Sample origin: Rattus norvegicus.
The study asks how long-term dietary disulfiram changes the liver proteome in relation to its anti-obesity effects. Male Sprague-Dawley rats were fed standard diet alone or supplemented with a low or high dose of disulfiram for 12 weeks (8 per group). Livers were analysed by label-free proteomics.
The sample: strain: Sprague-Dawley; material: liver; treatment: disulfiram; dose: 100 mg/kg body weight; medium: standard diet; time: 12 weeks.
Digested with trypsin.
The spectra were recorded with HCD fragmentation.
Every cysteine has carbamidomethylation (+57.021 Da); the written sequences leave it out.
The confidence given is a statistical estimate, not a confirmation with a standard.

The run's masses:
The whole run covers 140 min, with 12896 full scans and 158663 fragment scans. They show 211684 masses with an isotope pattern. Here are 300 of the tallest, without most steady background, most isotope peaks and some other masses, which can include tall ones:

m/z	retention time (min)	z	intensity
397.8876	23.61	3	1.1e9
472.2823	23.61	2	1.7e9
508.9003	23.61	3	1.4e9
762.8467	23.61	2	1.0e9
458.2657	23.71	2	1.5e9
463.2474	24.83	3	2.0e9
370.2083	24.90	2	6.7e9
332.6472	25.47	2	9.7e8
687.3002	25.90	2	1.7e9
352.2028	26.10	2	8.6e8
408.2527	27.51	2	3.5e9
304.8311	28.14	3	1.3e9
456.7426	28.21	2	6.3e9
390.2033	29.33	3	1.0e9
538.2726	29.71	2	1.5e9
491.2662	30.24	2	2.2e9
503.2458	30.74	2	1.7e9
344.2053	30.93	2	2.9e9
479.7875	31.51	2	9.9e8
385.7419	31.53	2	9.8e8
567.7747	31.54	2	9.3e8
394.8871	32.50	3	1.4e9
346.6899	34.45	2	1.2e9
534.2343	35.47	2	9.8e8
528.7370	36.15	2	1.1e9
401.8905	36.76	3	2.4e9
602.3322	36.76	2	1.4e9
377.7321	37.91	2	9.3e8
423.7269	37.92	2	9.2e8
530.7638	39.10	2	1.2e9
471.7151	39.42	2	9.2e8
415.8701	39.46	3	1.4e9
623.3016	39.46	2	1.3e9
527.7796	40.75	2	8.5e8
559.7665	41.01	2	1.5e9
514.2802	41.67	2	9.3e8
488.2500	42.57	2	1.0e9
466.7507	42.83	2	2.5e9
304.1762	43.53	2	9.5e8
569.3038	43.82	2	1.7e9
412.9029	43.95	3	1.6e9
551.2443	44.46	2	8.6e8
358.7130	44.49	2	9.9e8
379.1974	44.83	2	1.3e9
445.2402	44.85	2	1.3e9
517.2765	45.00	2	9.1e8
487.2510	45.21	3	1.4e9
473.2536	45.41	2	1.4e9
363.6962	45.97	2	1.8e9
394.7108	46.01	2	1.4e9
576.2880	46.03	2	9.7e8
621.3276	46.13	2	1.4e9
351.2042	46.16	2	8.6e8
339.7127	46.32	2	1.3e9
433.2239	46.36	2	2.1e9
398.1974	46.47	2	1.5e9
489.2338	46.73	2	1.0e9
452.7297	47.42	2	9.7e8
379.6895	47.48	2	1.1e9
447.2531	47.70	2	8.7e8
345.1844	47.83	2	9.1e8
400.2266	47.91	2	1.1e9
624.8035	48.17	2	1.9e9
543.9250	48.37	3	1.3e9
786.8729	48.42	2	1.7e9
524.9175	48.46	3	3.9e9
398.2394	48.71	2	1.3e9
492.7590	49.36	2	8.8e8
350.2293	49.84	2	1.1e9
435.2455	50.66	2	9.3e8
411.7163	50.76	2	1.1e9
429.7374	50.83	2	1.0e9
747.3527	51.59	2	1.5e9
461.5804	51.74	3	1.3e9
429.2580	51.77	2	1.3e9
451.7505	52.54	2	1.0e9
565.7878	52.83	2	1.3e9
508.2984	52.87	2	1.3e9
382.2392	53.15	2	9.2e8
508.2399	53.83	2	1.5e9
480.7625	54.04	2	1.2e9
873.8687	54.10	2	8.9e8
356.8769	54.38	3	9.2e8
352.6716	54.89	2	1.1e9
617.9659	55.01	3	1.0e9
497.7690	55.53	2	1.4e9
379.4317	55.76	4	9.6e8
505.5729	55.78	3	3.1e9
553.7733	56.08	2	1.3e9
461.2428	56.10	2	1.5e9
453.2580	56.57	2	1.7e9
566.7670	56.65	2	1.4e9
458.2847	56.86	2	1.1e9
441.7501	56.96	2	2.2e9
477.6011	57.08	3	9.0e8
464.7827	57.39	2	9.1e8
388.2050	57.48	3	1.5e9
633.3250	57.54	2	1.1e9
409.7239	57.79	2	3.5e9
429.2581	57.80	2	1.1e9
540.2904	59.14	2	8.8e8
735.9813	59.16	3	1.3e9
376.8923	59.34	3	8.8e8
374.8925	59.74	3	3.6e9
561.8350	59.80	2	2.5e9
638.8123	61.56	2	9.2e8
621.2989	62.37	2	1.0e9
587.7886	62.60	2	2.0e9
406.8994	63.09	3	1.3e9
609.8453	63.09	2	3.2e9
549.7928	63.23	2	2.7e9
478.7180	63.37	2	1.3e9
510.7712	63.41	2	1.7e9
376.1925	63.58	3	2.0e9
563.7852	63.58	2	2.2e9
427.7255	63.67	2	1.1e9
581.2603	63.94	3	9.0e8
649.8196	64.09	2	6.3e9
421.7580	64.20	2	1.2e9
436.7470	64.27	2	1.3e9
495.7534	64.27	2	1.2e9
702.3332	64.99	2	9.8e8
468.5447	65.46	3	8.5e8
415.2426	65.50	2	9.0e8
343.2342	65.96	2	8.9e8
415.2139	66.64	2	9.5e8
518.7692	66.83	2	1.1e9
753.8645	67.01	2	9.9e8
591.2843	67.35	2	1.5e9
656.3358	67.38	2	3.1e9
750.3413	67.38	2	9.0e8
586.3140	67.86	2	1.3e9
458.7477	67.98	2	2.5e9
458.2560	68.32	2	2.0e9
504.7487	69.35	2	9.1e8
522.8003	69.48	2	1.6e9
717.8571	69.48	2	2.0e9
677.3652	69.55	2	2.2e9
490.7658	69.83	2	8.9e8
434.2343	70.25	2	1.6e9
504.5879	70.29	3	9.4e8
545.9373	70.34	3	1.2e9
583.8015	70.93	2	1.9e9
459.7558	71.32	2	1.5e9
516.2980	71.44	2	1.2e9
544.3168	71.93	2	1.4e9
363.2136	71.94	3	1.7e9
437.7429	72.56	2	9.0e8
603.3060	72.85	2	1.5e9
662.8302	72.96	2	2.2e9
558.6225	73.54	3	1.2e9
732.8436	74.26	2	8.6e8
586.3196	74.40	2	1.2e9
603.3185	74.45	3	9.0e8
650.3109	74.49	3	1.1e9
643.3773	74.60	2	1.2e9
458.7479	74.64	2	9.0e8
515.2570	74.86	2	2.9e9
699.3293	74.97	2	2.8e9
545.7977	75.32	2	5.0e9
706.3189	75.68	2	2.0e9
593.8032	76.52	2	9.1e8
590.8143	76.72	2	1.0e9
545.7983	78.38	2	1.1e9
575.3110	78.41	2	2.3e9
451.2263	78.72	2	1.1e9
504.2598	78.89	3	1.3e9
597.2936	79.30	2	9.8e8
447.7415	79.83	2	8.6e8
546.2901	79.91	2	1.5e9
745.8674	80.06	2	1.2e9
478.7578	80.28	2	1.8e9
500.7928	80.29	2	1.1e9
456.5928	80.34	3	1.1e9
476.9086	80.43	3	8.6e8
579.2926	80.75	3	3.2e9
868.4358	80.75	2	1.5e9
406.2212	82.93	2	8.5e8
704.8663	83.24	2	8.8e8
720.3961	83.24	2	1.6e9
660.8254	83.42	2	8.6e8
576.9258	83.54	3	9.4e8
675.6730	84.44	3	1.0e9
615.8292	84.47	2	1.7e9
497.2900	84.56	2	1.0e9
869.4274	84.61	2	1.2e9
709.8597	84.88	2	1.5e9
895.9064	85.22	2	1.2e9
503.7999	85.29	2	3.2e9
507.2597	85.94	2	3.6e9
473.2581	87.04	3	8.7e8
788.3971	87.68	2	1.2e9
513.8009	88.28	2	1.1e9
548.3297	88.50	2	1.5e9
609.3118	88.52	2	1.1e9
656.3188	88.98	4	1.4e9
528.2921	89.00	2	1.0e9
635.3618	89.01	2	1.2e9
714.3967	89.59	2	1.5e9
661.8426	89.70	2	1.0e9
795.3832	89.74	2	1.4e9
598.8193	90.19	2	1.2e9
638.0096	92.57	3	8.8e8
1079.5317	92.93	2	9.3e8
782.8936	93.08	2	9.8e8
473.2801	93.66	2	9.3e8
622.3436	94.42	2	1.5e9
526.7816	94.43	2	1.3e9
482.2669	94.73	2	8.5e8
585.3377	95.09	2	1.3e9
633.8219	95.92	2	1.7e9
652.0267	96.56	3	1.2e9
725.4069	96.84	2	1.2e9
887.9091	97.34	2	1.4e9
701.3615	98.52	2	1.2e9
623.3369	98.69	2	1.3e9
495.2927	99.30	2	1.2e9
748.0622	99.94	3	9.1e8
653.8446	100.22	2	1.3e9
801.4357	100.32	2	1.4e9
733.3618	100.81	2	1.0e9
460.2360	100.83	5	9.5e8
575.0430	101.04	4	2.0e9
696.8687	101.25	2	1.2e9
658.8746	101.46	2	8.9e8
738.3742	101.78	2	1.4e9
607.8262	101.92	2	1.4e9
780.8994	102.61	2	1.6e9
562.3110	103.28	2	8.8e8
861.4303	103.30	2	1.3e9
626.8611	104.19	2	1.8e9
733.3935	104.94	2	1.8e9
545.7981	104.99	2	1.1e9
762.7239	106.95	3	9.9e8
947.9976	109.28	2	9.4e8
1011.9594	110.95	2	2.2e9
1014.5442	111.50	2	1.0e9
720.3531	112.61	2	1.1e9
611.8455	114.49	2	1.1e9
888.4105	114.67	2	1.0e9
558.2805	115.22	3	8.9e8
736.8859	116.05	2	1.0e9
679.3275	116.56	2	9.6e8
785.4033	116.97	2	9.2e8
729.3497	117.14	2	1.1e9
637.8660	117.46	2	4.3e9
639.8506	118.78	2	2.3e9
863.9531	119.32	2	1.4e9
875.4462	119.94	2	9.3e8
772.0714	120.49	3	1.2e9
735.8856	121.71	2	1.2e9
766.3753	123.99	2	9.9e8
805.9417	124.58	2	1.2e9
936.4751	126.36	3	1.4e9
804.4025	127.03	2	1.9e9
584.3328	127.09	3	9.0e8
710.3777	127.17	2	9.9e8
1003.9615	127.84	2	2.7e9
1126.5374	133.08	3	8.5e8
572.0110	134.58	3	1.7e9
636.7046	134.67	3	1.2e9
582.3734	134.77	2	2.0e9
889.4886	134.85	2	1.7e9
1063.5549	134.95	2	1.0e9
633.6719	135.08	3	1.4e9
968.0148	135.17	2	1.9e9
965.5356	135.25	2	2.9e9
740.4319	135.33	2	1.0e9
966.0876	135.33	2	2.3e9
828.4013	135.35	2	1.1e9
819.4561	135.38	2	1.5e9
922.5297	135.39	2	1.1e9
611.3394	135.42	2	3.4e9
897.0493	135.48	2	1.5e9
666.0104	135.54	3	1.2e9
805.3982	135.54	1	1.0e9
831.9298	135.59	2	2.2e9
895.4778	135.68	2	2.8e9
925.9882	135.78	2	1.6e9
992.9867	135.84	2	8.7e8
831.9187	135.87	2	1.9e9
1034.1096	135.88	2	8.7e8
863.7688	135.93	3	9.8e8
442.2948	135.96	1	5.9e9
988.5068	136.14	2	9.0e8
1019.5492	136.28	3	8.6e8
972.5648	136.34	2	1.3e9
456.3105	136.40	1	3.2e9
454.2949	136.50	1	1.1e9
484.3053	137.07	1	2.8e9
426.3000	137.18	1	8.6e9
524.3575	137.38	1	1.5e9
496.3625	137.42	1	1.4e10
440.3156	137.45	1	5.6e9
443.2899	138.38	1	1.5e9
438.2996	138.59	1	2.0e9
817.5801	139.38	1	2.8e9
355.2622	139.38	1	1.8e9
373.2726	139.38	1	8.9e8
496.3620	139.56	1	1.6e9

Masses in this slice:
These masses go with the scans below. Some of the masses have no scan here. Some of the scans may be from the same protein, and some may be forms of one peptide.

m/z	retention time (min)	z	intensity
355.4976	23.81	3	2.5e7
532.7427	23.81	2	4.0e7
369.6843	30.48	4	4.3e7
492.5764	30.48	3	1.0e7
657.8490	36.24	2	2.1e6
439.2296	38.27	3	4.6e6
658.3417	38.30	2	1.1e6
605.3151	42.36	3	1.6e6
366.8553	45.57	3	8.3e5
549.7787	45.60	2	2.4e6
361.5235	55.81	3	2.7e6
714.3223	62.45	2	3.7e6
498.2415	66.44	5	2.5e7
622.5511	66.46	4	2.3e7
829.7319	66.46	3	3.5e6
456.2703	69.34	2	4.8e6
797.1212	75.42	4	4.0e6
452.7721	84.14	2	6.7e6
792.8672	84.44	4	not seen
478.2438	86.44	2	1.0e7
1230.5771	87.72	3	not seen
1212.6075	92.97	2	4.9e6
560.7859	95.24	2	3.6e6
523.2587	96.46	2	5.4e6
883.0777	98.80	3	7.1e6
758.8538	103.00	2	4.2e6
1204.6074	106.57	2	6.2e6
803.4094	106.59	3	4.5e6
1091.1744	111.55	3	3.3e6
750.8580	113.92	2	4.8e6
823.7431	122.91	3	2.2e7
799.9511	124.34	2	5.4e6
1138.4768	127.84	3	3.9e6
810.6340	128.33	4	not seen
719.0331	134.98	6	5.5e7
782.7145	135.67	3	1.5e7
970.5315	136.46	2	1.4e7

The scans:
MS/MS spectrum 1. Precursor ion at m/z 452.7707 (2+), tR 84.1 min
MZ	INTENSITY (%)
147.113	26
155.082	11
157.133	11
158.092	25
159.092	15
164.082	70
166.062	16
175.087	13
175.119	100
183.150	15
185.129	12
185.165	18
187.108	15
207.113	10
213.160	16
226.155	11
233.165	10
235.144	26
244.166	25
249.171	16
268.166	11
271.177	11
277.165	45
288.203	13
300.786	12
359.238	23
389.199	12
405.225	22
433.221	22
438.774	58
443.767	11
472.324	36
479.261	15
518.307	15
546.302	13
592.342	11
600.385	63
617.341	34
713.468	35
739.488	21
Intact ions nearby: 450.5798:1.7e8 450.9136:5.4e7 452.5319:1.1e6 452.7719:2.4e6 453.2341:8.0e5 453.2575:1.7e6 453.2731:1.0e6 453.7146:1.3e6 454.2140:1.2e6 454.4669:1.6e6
Proposed peptides:
1) HIQ(-nh3)ALAIR - about even, 40%
Source protein: Insulin-degrading enzyme (Ide, P35559), if the peptide is right
Interpreted peaks: 158.092: y1-NH3; 175.119: y1; 271.177: y2-NH3; 288.203: y2; 359.238: y3; 405.225: a4; 433.221: b4; 443.767: p-H2O²⁺; 472.324: y4; 518.307: a5; 546.302: b5; 617.341: b6

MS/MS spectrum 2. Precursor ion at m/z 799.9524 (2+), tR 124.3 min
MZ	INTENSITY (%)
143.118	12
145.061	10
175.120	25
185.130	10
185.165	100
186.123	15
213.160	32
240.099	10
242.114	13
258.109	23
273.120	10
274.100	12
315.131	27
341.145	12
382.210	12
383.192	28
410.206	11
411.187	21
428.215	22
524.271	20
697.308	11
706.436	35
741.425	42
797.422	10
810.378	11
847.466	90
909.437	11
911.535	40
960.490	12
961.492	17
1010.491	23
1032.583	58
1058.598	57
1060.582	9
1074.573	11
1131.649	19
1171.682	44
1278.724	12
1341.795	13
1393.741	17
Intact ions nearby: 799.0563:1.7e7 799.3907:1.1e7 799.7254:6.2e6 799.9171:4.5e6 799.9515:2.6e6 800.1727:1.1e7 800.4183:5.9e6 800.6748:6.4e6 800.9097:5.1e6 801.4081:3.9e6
Proposed peptides:
1) QEGIIFIGPPSTAIR - almost certain, 99%
Source protein: Methylcrotonoyl-CoA carboxylase subunit alpha, mitochondrial (Mccc1, Q5I0C3)
Interpreted peaks: 175.120: y1; 240.099: b2-H2O; 258.109: b2; 315.131: b3; 383.192: int(PPST); 410.206: b4-H2O; 411.187: b4-NH3; 428.215: b4; 524.271: b5-NH3; 741.425: y7; 911.535: y9; 1058.598: y10; 1171.682: y11; 1341.795: y13

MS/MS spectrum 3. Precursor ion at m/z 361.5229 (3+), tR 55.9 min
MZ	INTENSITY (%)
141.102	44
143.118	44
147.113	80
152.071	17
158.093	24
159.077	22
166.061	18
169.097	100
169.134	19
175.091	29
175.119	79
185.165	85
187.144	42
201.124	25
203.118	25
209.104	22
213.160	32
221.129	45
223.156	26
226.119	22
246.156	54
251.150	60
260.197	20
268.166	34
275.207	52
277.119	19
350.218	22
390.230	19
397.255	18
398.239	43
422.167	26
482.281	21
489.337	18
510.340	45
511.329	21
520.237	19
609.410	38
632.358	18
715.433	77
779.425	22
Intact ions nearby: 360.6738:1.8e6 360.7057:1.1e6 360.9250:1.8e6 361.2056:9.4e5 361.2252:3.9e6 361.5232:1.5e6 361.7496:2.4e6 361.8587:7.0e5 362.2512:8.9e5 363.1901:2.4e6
Proposed peptides:
1) MATFEIDKK - almost certain, 99%
Source protein: Insulin-degrading enzyme (Ide, P35559)
Interpreted peaks: 147.113: y1; 175.091: a2; 275.207: y2; 390.230: y3; 632.358: y5; 779.425: y6

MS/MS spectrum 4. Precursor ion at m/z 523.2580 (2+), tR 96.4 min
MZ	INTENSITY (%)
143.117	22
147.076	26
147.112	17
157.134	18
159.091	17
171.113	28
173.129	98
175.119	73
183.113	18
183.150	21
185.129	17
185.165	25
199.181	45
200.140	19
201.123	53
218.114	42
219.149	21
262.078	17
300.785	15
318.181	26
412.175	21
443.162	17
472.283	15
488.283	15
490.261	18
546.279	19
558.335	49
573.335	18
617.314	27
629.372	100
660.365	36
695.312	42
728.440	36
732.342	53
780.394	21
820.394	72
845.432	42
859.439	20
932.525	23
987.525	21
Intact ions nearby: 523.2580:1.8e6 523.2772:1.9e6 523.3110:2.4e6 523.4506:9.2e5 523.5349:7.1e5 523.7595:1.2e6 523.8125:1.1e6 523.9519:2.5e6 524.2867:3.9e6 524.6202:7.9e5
Proposed peptides:
1) WQNADLNGK - about even, 60%
Source protein: Insulin-degrading enzyme (Ide, P35559), if the peptide is right
Interpreted peaks: 147.112: y1; 159.091: imm. W; 318.181: y3; 546.279: y5; 617.314: y6; 859.439: y8

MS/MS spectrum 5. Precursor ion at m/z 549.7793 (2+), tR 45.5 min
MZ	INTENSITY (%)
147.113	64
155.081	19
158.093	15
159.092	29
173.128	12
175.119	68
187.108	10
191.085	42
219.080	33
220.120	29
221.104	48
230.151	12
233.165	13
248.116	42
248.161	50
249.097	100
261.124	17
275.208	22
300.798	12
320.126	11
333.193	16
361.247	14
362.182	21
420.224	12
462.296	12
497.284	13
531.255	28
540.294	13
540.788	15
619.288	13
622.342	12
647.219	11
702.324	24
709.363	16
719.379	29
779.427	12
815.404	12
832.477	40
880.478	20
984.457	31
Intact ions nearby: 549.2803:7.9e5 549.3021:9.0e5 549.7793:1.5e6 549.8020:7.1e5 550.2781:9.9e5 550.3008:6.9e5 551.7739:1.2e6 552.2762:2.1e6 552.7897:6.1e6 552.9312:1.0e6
Compared with scan 3, this peptide measures about 16.00 Da heavier. The peaks in common include scan 3's y1, y2 and y6.
Proposed peptides:
1) M(ox)ATFEIDKK - almost certain, 98%
Source protein: Insulin-degrading enzyme (Ide, P35559)
Interpreted peaks: 147.113: y1; 155.081: b2-CH4SO; 191.085: a2; 219.080: b2; 275.208: y2; 320.126: b3; 779.427: y6; 880.478: y7

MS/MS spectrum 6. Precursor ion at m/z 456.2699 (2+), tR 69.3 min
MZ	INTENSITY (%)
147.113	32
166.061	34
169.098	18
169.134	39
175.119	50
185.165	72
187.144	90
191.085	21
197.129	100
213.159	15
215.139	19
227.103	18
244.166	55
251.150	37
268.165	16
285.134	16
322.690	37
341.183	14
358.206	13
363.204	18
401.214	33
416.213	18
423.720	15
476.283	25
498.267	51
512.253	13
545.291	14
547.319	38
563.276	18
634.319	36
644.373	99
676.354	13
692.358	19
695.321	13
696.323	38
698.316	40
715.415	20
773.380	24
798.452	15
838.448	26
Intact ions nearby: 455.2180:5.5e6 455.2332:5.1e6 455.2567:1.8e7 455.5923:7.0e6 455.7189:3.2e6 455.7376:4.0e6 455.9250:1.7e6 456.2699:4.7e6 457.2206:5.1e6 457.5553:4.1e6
Proposed peptides:
1) IGPPSTAIR - highly likely, 95%
Source protein: Methylcrotonoyl-CoA carboxylase subunit alpha, mitochondrial (Mccc1, Q5I0C3)
Interpreted peaks: 175.119: y1; 268.165: b3; 322.690: y6²⁺; 547.319: y5; 644.373: y6; 798.452: y8

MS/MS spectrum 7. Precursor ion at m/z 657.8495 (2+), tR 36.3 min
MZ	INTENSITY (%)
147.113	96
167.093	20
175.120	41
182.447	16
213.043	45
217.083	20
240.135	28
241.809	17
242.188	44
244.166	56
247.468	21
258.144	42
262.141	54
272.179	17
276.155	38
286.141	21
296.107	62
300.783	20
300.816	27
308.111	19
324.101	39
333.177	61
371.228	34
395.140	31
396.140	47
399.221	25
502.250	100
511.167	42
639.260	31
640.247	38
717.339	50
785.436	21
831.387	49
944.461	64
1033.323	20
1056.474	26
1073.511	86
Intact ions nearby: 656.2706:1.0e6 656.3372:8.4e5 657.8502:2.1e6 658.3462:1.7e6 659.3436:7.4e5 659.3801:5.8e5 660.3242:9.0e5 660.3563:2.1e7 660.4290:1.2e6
Proposed peptides:
1) LKELNGSAPEEK - almost certain, 99%
Source protein: Phospholipase A-2-activating protein (Plaa, P54319)
Interpreted peaks: 147.113: y1; 242.188: b2; 258.144: y2-H2O; 276.155: y2; 371.228: b3; 502.250: y4; 717.339: y7; 831.387: y8; 944.461: y9; 1056.474: y10-NH3; 1073.511: y10

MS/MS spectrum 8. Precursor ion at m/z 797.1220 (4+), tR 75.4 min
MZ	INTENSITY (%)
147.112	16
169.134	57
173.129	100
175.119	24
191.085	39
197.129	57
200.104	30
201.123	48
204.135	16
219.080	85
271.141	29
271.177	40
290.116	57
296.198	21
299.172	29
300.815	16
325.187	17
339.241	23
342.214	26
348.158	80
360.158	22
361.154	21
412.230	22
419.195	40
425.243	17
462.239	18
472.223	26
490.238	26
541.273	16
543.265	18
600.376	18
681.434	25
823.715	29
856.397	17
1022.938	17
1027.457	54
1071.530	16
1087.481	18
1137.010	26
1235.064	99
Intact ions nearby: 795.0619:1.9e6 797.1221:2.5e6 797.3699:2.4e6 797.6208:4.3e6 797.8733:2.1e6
Proposed peptides:
1) SIM(ox)AAAGVPVVEGYHGNDQSDECLKEHAGK - highly likely, 90%
Source protein: Methylcrotonoyl-CoA carboxylase subunit alpha, mitochondrial (Mccc1, Q5I0C3)
Interpreted peaks: 147.112: y1; 169.134: int(VP-CO); 173.129: a2; 191.085: int(M(ox)A-CO); 197.129: int(VP); 200.104: int(AAG); 201.123: b2; 204.135: y2; 219.080: int(M(ox)A); 271.141: y5²⁺; 290.116: int(M(ox)AA); 296.198: int(VPV); 299.172: int(AAGV); 325.187: int(AGVP); 348.158: b3; 361.154: int(M(ox)AAA); 412.230: y4; 419.195: b4; 425.243: int(PVVE); 462.239: a5; 472.223: b5-H2O; 490.238: b5; 541.273: y5; 543.265: b6-H2O; 823.715: y22³⁺; 1022.938: y18²⁺; 1071.530: y9; 1087.481: y19²⁺; 1137.010: y20²⁺; 1235.064: y22²⁺

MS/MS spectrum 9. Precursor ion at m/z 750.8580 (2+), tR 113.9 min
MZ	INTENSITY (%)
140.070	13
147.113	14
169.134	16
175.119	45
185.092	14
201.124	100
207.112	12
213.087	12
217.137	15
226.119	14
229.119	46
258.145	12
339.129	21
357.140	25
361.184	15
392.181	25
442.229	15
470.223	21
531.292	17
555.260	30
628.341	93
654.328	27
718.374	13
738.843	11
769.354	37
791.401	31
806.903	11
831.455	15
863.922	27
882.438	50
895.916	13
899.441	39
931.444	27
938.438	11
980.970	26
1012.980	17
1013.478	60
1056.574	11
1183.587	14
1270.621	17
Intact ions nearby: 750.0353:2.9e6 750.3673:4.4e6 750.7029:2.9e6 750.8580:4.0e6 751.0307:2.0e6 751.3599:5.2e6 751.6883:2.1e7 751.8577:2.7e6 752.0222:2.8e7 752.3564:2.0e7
Proposed peptides:
1) ETSGLMLDVGGYMK - almost certain, 99%
Source protein: Phospholysine phosphohistidine inorganic pyrophosphate phosphatase (Lhpp, Q5I0D5)
Interpreted peaks: 147.113: y1; 213.087: b2-H2O; 258.145: int(SGL); 357.140: b4-H2O; 470.223: b5-H2O; 555.260: y5; 654.328: y6; 769.354: y7; 882.438: y8; 1013.478: y9; 1183.587: y11; 1270.621: y12

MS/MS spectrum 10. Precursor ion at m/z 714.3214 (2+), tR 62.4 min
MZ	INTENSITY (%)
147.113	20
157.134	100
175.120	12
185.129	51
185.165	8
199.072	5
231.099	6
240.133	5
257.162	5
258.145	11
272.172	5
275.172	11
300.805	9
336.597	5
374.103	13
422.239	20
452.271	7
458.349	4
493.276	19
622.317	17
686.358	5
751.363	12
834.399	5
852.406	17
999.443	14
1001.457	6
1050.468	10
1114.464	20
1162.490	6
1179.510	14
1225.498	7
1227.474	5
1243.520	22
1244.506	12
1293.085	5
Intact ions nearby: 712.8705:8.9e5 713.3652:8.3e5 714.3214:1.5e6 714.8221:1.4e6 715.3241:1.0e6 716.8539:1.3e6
Proposed peptides:
1) AIEDM(ox)TEEAFQK - almost certain, 99%
Source protein: Insulin-degrading enzyme (Ide, P35559)
Interpreted peaks: 147.113: y1; 157.134: a2; 185.129: b2; 231.099: int(TE); 257.162: y2-H2O; 258.145: y2-NH3; 275.172: y2; 422.239: y3; 493.276: y4; 622.317: y5; 751.363: y6; 834.399: y7-H2O; 852.406: y7; 999.443: y8; 1050.468: y9-CH4SO; 1114.464: y9; 1179.510: y10-CH4SO; 1225.498: y10-H2O; 1243.520: y10

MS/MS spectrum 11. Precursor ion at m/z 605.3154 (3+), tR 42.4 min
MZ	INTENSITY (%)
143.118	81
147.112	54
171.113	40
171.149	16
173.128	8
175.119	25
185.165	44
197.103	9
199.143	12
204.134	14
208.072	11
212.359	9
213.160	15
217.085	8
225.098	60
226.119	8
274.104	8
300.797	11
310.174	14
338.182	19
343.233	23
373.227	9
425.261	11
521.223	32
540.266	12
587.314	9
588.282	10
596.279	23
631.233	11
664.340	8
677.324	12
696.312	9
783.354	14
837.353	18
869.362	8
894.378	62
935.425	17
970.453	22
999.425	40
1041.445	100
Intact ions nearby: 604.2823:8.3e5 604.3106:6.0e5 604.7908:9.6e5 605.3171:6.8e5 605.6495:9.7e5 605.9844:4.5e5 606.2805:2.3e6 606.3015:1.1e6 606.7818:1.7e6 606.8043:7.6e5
Proposed peptides:
1) SHLSGNPQNQGHTLPVK - highly likely, 90%
Source protein: Mitochondrial ribonuclease P catalytic subunit (Prorp, B5DF07)
Interpreted peaks: 147.112: y1; 197.103: a2; 225.098: b2; 338.182: b3; 343.233: y3; 596.279: b6; 935.425: b9
Probable co-eluting peptide: AVFGCHETYK [z=2] - 171.113: b2; 310.174: y2; 540.266: y4; 677.324: y5; 837.353: y6; 894.378: y7; 1041.445: y8

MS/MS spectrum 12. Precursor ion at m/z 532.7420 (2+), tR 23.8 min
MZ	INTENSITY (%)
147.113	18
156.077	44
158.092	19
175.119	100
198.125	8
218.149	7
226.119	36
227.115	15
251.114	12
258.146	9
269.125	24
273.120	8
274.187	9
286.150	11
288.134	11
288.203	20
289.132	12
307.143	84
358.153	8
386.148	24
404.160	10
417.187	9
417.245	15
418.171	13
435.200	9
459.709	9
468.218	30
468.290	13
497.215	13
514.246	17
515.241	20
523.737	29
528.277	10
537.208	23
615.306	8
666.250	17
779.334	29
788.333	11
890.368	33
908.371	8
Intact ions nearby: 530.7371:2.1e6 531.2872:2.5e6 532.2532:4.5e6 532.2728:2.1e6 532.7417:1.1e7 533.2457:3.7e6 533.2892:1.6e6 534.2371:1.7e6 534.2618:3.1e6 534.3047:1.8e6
Proposed peptides:
1) ERLESCDR - almost certain, 99%
Source protein: Cytochrome b-c1 complex subunit 6, mitochondrial (Uqcrh, Q5M9I5)
Interpreted peaks: 158.092: y1-NH3; 175.119: y1; 269.125: b2-NH3; 273.120: y2-NH3; 286.150: b2; 459.709: y7-NH3²⁺; 468.218: y7²⁺; 523.737: p-H2O²⁺; 528.277: b4; 537.208: y4; 615.306: b5; 666.250: y5; 779.334: y6; 890.368: b7

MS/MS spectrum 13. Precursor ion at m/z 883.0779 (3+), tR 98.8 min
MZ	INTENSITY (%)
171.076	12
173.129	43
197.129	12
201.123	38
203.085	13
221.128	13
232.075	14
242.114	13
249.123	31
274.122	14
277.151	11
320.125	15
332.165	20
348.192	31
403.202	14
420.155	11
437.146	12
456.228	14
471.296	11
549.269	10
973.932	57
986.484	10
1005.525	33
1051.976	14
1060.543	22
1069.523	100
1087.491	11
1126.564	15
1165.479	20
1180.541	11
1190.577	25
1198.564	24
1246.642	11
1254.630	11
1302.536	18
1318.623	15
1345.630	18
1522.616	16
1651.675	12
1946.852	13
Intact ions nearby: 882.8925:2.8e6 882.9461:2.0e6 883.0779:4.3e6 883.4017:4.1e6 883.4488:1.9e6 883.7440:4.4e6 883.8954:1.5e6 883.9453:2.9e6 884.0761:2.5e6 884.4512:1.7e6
Proposed peptides:
1) SIMAAAGVPVVEGYHGNDQSDECLK - highly likely, 90%
Source protein: Methylcrotonoyl-CoA carboxylase subunit alpha, mitochondrial (Mccc1, Q5I0C3)
Interpreted peaks: 173.129: a2; 201.123: b2; 274.122: int(MAA); 332.165: b3; 403.202: b4; 456.228: b5-H2O; 549.269: y4; 973.932: y17²⁺; 1051.976: y19²⁺; 1087.491: y20²⁺; 1165.479: y10; 1302.536: y11; 1522.616: y13; 1651.675: y14; 1946.852: y17
Probable co-eluting peptide: TSACFEPSLDYM(ox)VTK [z=2] - 420.155: b4; 1069.523: y9; 1198.564: y10; 1345.630: y11

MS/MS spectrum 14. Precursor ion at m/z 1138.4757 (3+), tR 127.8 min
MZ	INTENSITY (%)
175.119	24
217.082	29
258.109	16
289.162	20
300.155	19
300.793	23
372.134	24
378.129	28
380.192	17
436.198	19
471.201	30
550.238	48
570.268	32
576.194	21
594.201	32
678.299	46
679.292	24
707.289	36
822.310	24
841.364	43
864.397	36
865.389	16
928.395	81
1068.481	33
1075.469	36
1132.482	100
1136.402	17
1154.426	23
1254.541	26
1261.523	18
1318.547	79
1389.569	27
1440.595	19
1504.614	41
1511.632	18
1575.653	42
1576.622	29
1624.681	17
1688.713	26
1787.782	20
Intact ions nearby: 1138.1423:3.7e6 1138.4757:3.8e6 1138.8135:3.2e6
Proposed peptides:
1) SEFDDIDMSNPN(deam)CVVIADAGEGFSYQNM(ox)NR as its M+1 isotope - more likely than not, 65%
2) SEFDDIDMSNPNCVVIADAGEGFSYQNM(ox)NR as its M+2 isotope - less likely, 20%
A deamidated peptide is hard to tell from a heavier isotope of the unmodified one.
Source protein: Phospholysine phosphohistidine inorganic pyrophosphate phosphatase (Lhpp, Q5I0D5)
Interpreted peaks (first sequence): 175.119: y1; 217.082: b2; 258.109: int(ADA); 289.162: y2; 300.155: int(IAD); 378.129: int(FDD); 436.198: y3; 550.238: y4; 576.194: b5-H2O; 594.201: b5; 678.299: y5; 679.292: a6; 707.289: b6; 822.310: b7; 841.364: y6; 864.397: y7-CH4SO; 928.395: y7; 1068.481: y9-CH4SO; 1075.469: y8; 1132.482: y9; 1136.402: b10-H2O; 1154.426: b10; 1254.541: y11-CH4SO; 1261.523: y10; 1318.547: y11; 1389.569: y12; 1504.614: y13; 1575.653: y14; 1688.713: y15; 1787.782: y16

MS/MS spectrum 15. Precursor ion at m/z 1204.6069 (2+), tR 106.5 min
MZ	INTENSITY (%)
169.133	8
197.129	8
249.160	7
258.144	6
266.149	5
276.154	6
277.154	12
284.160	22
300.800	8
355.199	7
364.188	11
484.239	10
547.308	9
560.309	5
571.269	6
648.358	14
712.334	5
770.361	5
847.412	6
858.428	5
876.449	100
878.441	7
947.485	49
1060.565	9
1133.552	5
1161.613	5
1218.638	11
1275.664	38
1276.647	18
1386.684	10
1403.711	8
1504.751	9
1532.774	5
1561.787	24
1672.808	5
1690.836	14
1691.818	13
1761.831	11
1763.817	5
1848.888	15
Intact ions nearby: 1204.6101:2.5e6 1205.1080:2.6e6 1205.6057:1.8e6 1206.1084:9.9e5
Proposed peptides:
1) YLSPVSAEGTQGGTIAPMTGTIEK - almost certain, 99%
Source protein: Methylcrotonoyl-CoA carboxylase subunit alpha, mitochondrial (Mccc1, Q5I0C3)
Interpreted peaks: 169.133: int(PV-CO); 197.129: int(PV); 249.160: a2; 258.144: y2-H2O; 266.149: int(SPV-H2O); 276.154: y2; 277.154: b2; 284.160: int(SPV); 355.199: int(PVSA); 364.188: b3; 484.239: int(PVSAE); 547.308: y5; 560.309: b5; 648.358: y6; 847.412: b8; 858.428: y8-H2O; 876.449: y8; 947.485: y9; 1060.565: y10; 1133.552: b11; 1161.613: y11; 1218.638: y12; 1275.664: y13; 1386.684: y14-NH3; 1403.711: y14; 1504.751: y15; 1532.774: b16; 1561.787: y16; 1672.808: y17-H2O; 1690.836: y17; 1848.888: y19

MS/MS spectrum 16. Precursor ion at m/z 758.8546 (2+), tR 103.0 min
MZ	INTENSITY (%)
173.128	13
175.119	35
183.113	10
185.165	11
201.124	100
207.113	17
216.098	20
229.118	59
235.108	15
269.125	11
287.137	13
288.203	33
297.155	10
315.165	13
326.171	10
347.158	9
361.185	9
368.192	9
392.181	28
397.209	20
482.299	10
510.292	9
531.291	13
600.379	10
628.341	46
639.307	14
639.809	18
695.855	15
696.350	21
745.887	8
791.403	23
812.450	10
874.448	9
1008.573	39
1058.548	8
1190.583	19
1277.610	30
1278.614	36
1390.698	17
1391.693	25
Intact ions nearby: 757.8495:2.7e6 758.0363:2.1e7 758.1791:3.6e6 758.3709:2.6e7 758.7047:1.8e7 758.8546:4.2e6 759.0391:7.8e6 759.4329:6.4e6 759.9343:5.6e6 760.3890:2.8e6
Proposed peptides:
1) ETSGLM(ox)LDVGGYMK - about even, 45%
2) ETSGLMLDVGGYM(ox)K - less likely, 15%
These differ only in where the modification sits.
Source protein: Phospholysine phosphohistidine inorganic pyrophosphate phosphatase (Lhpp, Q5I0D5), if the peptide is right
Interpreted peaks (first sequence): nothing assigned
Probable co-eluting peptide: APLDIPVPDPVKEK [z=2] - 397.209: b4; 510.292: b5; 812.450: y7; 1008.573: y9

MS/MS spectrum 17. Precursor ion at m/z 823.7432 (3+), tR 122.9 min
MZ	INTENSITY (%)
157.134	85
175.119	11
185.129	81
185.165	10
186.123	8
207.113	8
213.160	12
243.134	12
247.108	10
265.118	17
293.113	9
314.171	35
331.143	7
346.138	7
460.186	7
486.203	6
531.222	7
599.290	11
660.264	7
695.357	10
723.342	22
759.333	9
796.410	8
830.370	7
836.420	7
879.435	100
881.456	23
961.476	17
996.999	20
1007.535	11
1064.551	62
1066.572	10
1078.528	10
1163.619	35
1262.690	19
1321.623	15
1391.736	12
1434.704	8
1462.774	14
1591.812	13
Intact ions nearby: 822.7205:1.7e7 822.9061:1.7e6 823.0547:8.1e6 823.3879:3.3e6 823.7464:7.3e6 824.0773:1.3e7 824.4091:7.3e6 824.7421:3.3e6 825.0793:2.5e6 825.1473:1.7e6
Proposed peptides:
1) ALEYACGIEAEVVGKPSPEFFR - almost certain, 99%
Source protein: Phospholysine phosphohistidine inorganic pyrophosphate phosphatase (Lhpp, Q5I0D5)
Interpreted peaks: 157.134: a2; 175.119: y1; 185.129: b2; 186.123: int(GK); 243.134: int(LE); 265.118: int(EY-CO); 293.113: int(EY); 314.171: b3; 331.143: int(CGI); 460.186: int(CGIE); 695.357: y5; 796.410: y14²⁺; 879.435: y7; 881.456: y16²⁺; 961.476: y17²⁺; 996.999: y18²⁺; 1007.535: y8; 1064.551: y9; 1078.528: y19²⁺; 1163.619: y10; 1262.690: y11; 1391.736: y12; 1462.774: y13; 1591.812: y14

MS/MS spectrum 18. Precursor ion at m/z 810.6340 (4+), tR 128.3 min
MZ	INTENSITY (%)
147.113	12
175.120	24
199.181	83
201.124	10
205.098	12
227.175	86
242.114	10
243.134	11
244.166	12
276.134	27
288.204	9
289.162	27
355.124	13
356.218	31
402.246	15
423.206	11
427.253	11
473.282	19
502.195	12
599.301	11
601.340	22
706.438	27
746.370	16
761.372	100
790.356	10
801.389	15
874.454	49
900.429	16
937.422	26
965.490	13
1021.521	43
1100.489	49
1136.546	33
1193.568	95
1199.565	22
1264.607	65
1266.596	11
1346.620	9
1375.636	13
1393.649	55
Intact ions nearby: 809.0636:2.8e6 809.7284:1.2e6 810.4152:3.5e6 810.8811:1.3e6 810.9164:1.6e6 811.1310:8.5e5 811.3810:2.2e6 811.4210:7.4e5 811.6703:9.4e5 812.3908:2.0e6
Proposed peptides:
1) IYAEDPDNNFMPGAGPLVHLSTPPPDMSTR - about even, 60%
Source protein: Methylcrotonoyl-CoA carboxylase subunit alpha, mitochondrial (Mccc1, Q5I0C3), if the peptide is right
Interpreted peaks: 175.120: y1; 900.429: y8; 965.490: y19²⁺
Probable co-eluting peptide: LLEAGDFICQALNR [z=2] - 227.175: b2; 289.162: y2; 356.218: b3; 402.246: y3; 427.253: b4; 473.282: y4; 599.301: b6; 601.340: y5; 746.370: b7; 761.372: y6; 874.454: y7; 1021.521: y8; 1136.546: y9; 1193.568: y10; 1264.607: y11; 1393.649: y12

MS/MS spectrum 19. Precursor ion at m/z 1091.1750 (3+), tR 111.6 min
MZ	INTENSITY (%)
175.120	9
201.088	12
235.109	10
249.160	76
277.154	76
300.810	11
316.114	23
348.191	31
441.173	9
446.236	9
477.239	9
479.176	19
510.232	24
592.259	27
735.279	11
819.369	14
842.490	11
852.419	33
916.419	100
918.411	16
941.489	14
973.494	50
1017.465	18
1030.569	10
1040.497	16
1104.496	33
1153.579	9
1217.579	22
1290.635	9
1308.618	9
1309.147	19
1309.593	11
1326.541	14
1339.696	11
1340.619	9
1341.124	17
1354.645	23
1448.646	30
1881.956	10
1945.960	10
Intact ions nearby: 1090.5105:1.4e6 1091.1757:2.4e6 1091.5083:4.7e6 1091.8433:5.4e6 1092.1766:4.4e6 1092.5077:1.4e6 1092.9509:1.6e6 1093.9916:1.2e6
Proposed peptides:
1) IYAEDPDNNFM(ox)PGAGPLVHLSTPPPDM(ox)STR - highly likely, 90%
Source protein: Methylcrotonoyl-CoA carboxylase subunit alpha, mitochondrial (Mccc1, Q5I0C3)
Interpreted peaks: 175.120: y1; 201.088: int(AE); 235.109: int(YA); 249.160: a2; 277.154: b2; 316.114: int(AED); 348.191: b3; 441.173: int(PDNN); 446.236: y4-CH4SO; 477.239: b4; 479.176: int(YAED); 510.232: y4; 592.259: b5; 735.279: int(PDNNFM(ox)); 819.369: y7; 852.419: y16-NH3²⁺; 916.419: y8; 941.489: y19-CH4SO²⁺; 973.494: y19²⁺; 1017.465: y9; 1040.497: y10-CH4SO; 1104.496: y10; 1153.579: y11-CH4SO; 1217.579: y11; 1290.635: y12-CH4SO; 1326.541: b11; 1340.619: y25²⁺; 1341.124: y25²⁺+i; 1354.645: y12; 1945.960: y19

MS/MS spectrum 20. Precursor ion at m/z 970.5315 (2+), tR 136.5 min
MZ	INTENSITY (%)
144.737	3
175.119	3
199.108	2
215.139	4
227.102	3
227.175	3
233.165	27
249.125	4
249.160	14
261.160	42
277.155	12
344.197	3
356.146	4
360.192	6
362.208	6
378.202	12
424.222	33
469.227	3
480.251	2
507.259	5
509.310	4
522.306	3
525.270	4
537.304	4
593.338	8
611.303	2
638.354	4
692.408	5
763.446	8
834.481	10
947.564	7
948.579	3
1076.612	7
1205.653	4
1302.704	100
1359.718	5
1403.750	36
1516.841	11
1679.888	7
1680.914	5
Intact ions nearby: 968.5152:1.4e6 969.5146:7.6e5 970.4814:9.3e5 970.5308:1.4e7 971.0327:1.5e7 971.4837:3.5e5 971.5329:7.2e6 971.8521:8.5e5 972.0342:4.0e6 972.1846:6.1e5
Proposed peptides:
1) FIYITPEELAAVASFIR - almost certain, 99%
Source protein: DDRGK domain-containing protein 1 (Ddrgk1, D3ZAS9)
Interpreted peaks: 175.119: y1; 199.108: int(TP); 215.139: int(IT); 227.102: int(PE); 233.165: a2; 249.160: int(IY-CO); 261.160: b2; 277.155: int(IY); 356.146: int(PEE); 360.192: int(YIT-H2O); 378.202: int(YIT); 424.222: b3; 469.227: int(PEEL); 509.310: a4; 522.306: y4; 537.304: b4; 593.338: y5; 611.303: int(PEELAA); 638.354: b5; 692.408: y6; 763.446: y7; 834.481: y8; 947.564: y9; 1076.612: y10; 1205.653: y11; 1302.704: y12; 1403.750: y13; 1516.841: y14; 1679.888: y15

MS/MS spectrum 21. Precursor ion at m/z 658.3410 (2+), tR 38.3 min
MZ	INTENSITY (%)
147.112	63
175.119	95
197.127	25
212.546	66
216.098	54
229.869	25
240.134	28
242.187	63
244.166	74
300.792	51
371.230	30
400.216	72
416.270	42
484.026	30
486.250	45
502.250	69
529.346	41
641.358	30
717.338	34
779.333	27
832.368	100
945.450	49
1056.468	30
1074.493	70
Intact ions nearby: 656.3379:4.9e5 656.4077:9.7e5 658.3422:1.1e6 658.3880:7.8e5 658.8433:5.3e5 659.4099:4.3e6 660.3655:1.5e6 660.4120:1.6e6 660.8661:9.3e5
Against scan 7, this peptide measures about 0.98 Da heavier. The peaks in common include scan 7's b2, b3, y1, y4 and y7. Moved by the same mass: scan 7's y8 to 832.368, y9 to 945.450, y10 to 1074.493.
Proposed peptides:
1) LKELN(deam)GSAPEEK - almost certain, 99%
Source protein: Phospholipase A-2-activating protein (Plaa, P54319)
Interpreted peaks: 147.112: y1; 216.098: int(GSA); 242.187: b2; 371.230: b3; 502.250: y4; 717.338: y7; 832.368: y8; 945.450: y9; 1074.493: y10

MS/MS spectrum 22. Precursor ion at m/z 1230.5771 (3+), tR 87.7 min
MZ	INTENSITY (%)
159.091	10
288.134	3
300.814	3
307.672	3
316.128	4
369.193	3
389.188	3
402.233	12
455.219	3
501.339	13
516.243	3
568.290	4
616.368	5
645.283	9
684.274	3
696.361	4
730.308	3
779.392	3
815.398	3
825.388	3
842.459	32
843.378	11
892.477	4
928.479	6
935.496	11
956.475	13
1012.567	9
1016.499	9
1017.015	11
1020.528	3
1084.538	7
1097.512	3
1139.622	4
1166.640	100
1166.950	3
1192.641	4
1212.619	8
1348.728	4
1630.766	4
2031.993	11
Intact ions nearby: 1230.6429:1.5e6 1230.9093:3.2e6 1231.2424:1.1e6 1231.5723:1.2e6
Proposed peptides:
1) VTWEEVDENEGEAAVPAQEEEGVEKPAEVHPTGK - about even, 60%
Source protein: DDRGK domain-containing protein 1 (Ddrgk1, D3ZAS9), if the peptide is right
Interpreted peaks: 159.091: imm. W; 369.193: b3-H2O; 402.233: y4; 516.243: b4; 645.283: b5; 935.496: y9; 1016.499: y19²⁺; 1192.641: y11; 1348.728: y13; 2031.993: y19

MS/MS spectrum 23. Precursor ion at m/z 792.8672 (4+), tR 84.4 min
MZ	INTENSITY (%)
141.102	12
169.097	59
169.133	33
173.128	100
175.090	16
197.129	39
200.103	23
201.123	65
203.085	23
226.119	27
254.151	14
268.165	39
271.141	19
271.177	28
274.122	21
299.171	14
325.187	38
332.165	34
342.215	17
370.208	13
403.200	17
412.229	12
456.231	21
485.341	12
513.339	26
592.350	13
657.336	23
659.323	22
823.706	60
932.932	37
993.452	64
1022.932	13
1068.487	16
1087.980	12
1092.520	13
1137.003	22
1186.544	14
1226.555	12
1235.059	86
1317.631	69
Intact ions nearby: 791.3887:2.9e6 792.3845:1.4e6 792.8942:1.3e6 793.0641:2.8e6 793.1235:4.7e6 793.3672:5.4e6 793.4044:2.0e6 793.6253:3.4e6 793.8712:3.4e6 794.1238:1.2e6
Proposed peptides: no reliable match

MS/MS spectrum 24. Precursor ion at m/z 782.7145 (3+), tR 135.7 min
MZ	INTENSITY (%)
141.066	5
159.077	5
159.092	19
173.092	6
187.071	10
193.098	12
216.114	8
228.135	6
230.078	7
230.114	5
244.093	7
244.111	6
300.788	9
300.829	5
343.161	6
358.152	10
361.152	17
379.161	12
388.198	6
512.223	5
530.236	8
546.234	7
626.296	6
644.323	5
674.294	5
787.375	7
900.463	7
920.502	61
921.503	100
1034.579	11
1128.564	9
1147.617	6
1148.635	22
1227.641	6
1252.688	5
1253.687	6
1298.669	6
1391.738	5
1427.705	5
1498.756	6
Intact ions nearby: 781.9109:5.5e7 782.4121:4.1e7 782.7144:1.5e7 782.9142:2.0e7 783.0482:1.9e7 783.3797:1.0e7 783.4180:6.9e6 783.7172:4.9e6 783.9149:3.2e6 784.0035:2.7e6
Proposed peptides:
1) ADGYVDNLAEAVDLLLQHM(ox)DK - almost certain, 99%
Source protein: Phospholysine phosphohistidine inorganic pyrophosphate phosphatase (Lhpp, Q5I0D5)
Interpreted peaks: 159.077: a2; 187.071: b2; 244.093: b3; 546.234: y4; 674.294: y5; 787.375: y6; 900.463: y7; 1128.564: y9; 1227.641: y10; 1298.669: y11; 1427.705: y12; 1498.756: y13

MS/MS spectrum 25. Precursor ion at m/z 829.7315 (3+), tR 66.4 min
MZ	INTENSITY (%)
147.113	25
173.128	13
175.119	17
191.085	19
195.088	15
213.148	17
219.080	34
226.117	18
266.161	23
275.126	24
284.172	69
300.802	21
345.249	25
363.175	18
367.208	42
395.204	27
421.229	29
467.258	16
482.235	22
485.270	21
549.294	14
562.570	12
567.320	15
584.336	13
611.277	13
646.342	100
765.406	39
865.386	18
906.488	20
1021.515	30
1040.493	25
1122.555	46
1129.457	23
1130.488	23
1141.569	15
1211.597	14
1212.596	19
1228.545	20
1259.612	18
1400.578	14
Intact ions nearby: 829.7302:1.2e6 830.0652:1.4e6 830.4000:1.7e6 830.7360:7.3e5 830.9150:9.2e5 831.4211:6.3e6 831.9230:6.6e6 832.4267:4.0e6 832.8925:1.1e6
Proposed peptides:
1) LSGHSEFEAGNVHTDFIPQHHK - almost certain, 99%
Source protein: Methylcrotonoyl-CoA carboxylase subunit alpha, mitochondrial (Mccc1, Q5I0C3)
Interpreted peaks: 147.113: y1; 173.128: a2; 195.088: int(GH); 226.117: int(PQ); 266.161: y2-H2O; 275.126: int(HH); 284.172: y2; 363.175: int(PQH); 367.208: a4; 395.204: b4; 421.229: y3; 482.235: b5; 549.294: y4; 611.277: b6; 646.342: y5; 906.488: y7; 1021.515: y8; 1122.555: y9; 1228.545: b12; 1259.612: y10

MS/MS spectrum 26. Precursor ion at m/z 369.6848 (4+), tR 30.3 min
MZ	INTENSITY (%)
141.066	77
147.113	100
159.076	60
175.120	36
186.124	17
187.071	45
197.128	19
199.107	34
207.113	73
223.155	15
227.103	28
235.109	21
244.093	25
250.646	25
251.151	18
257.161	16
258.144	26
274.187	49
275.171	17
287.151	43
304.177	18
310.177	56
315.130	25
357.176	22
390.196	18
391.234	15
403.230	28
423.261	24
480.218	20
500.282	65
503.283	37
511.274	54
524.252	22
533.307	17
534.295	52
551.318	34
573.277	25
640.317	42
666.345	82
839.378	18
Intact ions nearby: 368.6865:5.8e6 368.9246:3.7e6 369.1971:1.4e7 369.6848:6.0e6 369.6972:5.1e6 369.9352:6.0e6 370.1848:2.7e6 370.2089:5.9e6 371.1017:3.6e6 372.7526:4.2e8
Proposed peptides:
1) FRPGDEHHPEVR - almost certain, 99%
Source protein: Phospholysine phosphohistidine inorganic pyrophosphate phosphatase (Lhpp, Q5I0D5)
Interpreted peaks: 175.120: y1; 250.646: y4²⁺; 257.161: y2-NH3; 274.187: y2; 287.151: b2-NH3; 304.177: b2; 403.230: y3; 500.282: y4; 573.277: b5; 839.378: b7

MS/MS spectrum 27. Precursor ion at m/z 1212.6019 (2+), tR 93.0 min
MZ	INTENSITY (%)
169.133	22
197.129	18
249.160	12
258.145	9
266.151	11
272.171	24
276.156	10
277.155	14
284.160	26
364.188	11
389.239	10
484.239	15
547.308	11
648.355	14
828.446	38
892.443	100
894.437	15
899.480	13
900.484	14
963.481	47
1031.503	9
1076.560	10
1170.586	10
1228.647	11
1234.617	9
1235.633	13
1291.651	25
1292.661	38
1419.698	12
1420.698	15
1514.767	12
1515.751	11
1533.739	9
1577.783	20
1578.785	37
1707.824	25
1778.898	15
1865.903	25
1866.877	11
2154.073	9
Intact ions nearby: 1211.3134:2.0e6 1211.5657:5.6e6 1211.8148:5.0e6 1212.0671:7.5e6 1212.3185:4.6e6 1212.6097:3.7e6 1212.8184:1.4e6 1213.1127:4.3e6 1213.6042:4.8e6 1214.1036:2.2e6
Relative to scan 15, the neutral mass is about 15.99 Da heavier. Shared peaks include scan 15's b2, b3, y2, y5 and y6. Shifted by that mass: that scan's y8 to 892.443, y9 to 963.481, y10 to 1076.560, y12 to 1234.617, y13 to 1291.651.
Proposed peptides:
1) YLSPVSAEGTQGGTIAPM(ox)TGTIEK - almost certain, 99%
Source protein: Methylcrotonoyl-CoA carboxylase subunit alpha, mitochondrial (Mccc1, Q5I0C3)
Interpreted peaks: 169.133: int(PV-CO); 197.129: int(PV); 249.160: a2; 258.145: y2-H2O; 266.151: int(SPV-H2O); 276.156: y2; 277.155: b2; 284.160: int(SPV); 364.188: b3; 389.239: y3; 484.239: int(PVSAE); 547.308: y5; 648.355: y6; 828.446: y8-CH4SO; 892.443: y8; 899.480: y9-CH4SO; 900.484: y9-CH4SO+i; 963.481: y9; 1076.560: y10; 1234.617: y12; 1291.651: y13; 1292.661: y13+i; 1419.698: y14; 1420.698: y14+i; 1514.767: b16-H2O; 1515.751: b16-NH3; 1577.783: y16; 1578.785: y16+i

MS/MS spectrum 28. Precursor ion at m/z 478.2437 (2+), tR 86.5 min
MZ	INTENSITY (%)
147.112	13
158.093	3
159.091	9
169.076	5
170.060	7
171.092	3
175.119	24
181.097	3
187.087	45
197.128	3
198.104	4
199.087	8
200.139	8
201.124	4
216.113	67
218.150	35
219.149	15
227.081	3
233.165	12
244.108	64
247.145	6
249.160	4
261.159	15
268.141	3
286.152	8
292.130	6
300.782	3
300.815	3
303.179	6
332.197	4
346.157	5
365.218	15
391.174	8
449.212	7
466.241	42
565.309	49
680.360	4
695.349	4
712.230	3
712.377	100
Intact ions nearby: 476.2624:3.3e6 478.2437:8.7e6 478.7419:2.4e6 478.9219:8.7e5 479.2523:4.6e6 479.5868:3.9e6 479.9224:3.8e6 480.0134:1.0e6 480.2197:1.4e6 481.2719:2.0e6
Proposed peptides:
1) GWFVYQR - almost certain, 99%
Source protein: Insulin-degrading enzyme (Ide, P35559)
Interpreted peaks: 158.093: y1-NH3; 159.091: imm. W; 175.119: y1; 216.113: a2; 219.149: int(FV-CO); 244.108: b2; 247.145: int(FV); 286.152: y2-NH3; 292.130: int(YQ); 303.179: y2; 391.174: b3; 449.212: y3-NH3; 466.241: y3; 565.309: y4; 695.349: y5-NH3; 712.377: y5

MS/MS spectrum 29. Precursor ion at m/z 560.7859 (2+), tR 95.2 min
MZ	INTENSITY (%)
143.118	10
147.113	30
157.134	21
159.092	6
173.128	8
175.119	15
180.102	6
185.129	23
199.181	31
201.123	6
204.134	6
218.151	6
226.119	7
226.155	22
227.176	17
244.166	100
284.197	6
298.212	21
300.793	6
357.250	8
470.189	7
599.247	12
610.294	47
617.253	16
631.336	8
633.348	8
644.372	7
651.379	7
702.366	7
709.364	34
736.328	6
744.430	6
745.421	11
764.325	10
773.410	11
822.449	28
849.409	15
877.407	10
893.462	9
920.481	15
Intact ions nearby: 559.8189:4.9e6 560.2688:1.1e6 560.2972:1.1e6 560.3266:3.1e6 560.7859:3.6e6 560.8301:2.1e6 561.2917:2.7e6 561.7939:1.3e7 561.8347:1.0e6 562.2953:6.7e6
Proposed peptides:
1) (pyro)-QDDKFFLPK - almost certain, 99%
Source protein: Insulin-degrading enzyme (Ide, P35559)
Interpreted peaks: 147.113: y1; 226.155: y2-H2O; 244.166: y2; 357.250: y3; 470.189: b4; 599.247: b5-H2O; 617.253: b5; 651.379: y5; 736.328: a6; 764.325: b6; 849.409: a7; 877.407: b7

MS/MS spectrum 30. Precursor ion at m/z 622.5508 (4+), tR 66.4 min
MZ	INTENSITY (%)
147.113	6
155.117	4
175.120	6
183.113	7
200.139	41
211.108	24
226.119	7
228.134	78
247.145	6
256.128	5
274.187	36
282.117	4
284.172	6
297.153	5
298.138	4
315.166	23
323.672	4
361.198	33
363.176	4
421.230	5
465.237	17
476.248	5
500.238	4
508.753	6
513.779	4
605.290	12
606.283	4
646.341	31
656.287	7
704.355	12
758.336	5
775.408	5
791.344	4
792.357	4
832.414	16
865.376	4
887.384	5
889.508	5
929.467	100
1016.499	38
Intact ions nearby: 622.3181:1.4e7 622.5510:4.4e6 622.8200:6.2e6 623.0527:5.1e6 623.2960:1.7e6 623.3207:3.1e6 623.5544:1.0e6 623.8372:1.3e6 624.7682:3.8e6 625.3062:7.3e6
The same neutral mass as scan 25, at another charge and at about the same time. The peaks in common include scan 25's y1, y2, y3 and y5.
Proposed peptides:
1) LSGHSEFEAGNVHTDFIPQHHK - highly likely, 90%
Source protein: Methylcrotonoyl-CoA carboxylase subunit alpha, mitochondrial (Mccc1, Q5I0C3)
Interpreted peaks: 147.113: y1; 183.113: b2-H2O; 284.172: y2; 315.166: y5-NH3²⁺; 323.672: y5²⁺; 421.230: y3; 646.341: y5; 758.336: b7; 791.344: b15²⁺; 887.384: b8

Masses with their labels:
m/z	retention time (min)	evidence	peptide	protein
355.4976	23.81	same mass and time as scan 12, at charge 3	ERLESCDR	Uqcrh
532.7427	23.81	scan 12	ERLESCDR	Uqcrh
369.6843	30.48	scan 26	FRPGDEHHPEVR	Lhpp
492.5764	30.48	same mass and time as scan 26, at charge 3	FRPGDEHHPEVR	Lhpp
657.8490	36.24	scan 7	LKELNGSAPEEK	Plaa
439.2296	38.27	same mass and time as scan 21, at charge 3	LKELN(deam)GSAPEEK	Plaa
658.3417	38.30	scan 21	LKELN(deam)GSAPEEK	Plaa
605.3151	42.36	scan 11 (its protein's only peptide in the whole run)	SHLSGNPQNQGHTLPVK	Prorp (rests on one peptide)
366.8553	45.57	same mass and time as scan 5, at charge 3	M(ox)ATFEIDKK	Ide
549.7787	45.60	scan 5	M(ox)ATFEIDKK	Ide
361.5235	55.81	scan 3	MATFEIDKK	Ide
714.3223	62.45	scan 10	AIEDM(ox)TEEAFQK	Ide
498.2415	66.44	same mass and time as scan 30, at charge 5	LSGHSEFEAGNVHTDFIPQHHK	Mccc1
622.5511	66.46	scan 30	LSGHSEFEAGNVHTDFIPQHHK	Mccc1
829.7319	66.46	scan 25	LSGHSEFEAGNVHTDFIPQHHK	Mccc1
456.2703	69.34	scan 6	IGPPSTAIR	Mccc1
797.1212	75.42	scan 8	SIM(ox)AAAGVPVVEGYHGNDQSDECLKEHAGK	Mccc1
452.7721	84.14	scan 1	HIQ(-nh3)ALAIR (only a guess)	Ide, if the peptide is right
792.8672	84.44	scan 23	unknown	-
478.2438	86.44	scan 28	GWFVYQR	Ide
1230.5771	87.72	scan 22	VTWEEVDENEGEAAVPAQEEEGVEKPAEVHPTGK (uncertain)	Ddrgk1, if the peptide is right
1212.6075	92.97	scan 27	YLSPVSAEGTQGGTIAPM(ox)TGTIEK	Mccc1
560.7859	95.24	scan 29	(pyro)-QDDKFFLPK	Ide
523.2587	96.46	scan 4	WQNADLNGK (uncertain)	Ide, if the peptide is right
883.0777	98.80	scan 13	SIMAAAGVPVVEGYHGNDQSDECLK	Mccc1
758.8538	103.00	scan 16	ETSGLM(ox)LDVGGYMK (only a guess)	Lhpp, if the peptide is right
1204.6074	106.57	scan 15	YLSPVSAEGTQGGTIAPMTGTIEK	Mccc1
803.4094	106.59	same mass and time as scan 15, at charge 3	YLSPVSAEGTQGGTIAPMTGTIEK	Mccc1
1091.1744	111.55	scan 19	IYAEDPDNNFM(ox)PGAGPLVHLSTPPPDM(ox)STR	Mccc1
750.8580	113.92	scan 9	ETSGLMLDVGGYMK	Lhpp
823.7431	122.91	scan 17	ALEYACGIEAEVVGKPSPEFFR	Lhpp
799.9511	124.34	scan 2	QEGIIFIGPPSTAIR	Mccc1
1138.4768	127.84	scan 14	SEFDDIDMSNPN(deam)CVVIADAGEGFSYQNM(ox)NR as its M+1 isotope (uncertain)	Lhpp
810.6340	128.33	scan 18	IYAEDPDNNFMPGAGPLVHLSTPPPDMSTR (uncertain)	Mccc1, if the peptide is right
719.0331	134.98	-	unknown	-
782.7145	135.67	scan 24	ADGYVDNLAEAVDLLLQHM(ox)DK	Lhpp
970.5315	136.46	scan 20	FIYITPEELAAVASFIR	Ddrgk1

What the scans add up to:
- Scans 2, 6, 8, 13, 15, 19, 25, 27 and 30: 7 peptides of Methylcrotonoyl-CoA carboxylase subunit alpha, mitochondrial (Mccc1, Q5I0C3). These scans cover residues 140-154, 164-193, 382-411, 469-490 and 632-655 of its 715 residues. Scan 18 may belong here too.
- Scans 3, 5, 10, 28 and 29: 4 peptides of Insulin-degrading enzyme (Ide, P35559). These scans cover residues 563-571, 649-657, 775-781 and 873-884 of its 1019 residues. Scans 1 and 4 may belong here too.
- Scans 9, 14, 17, 24 and 26: 5 peptides of Phospholysine phosphohistidine inorganic pyrophosphate phosphatase (Lhpp, Q5I0D5). These scans cover residues 108-137, 161-196 and 238-270 of its 270 residues. Scan 16 may belong here too.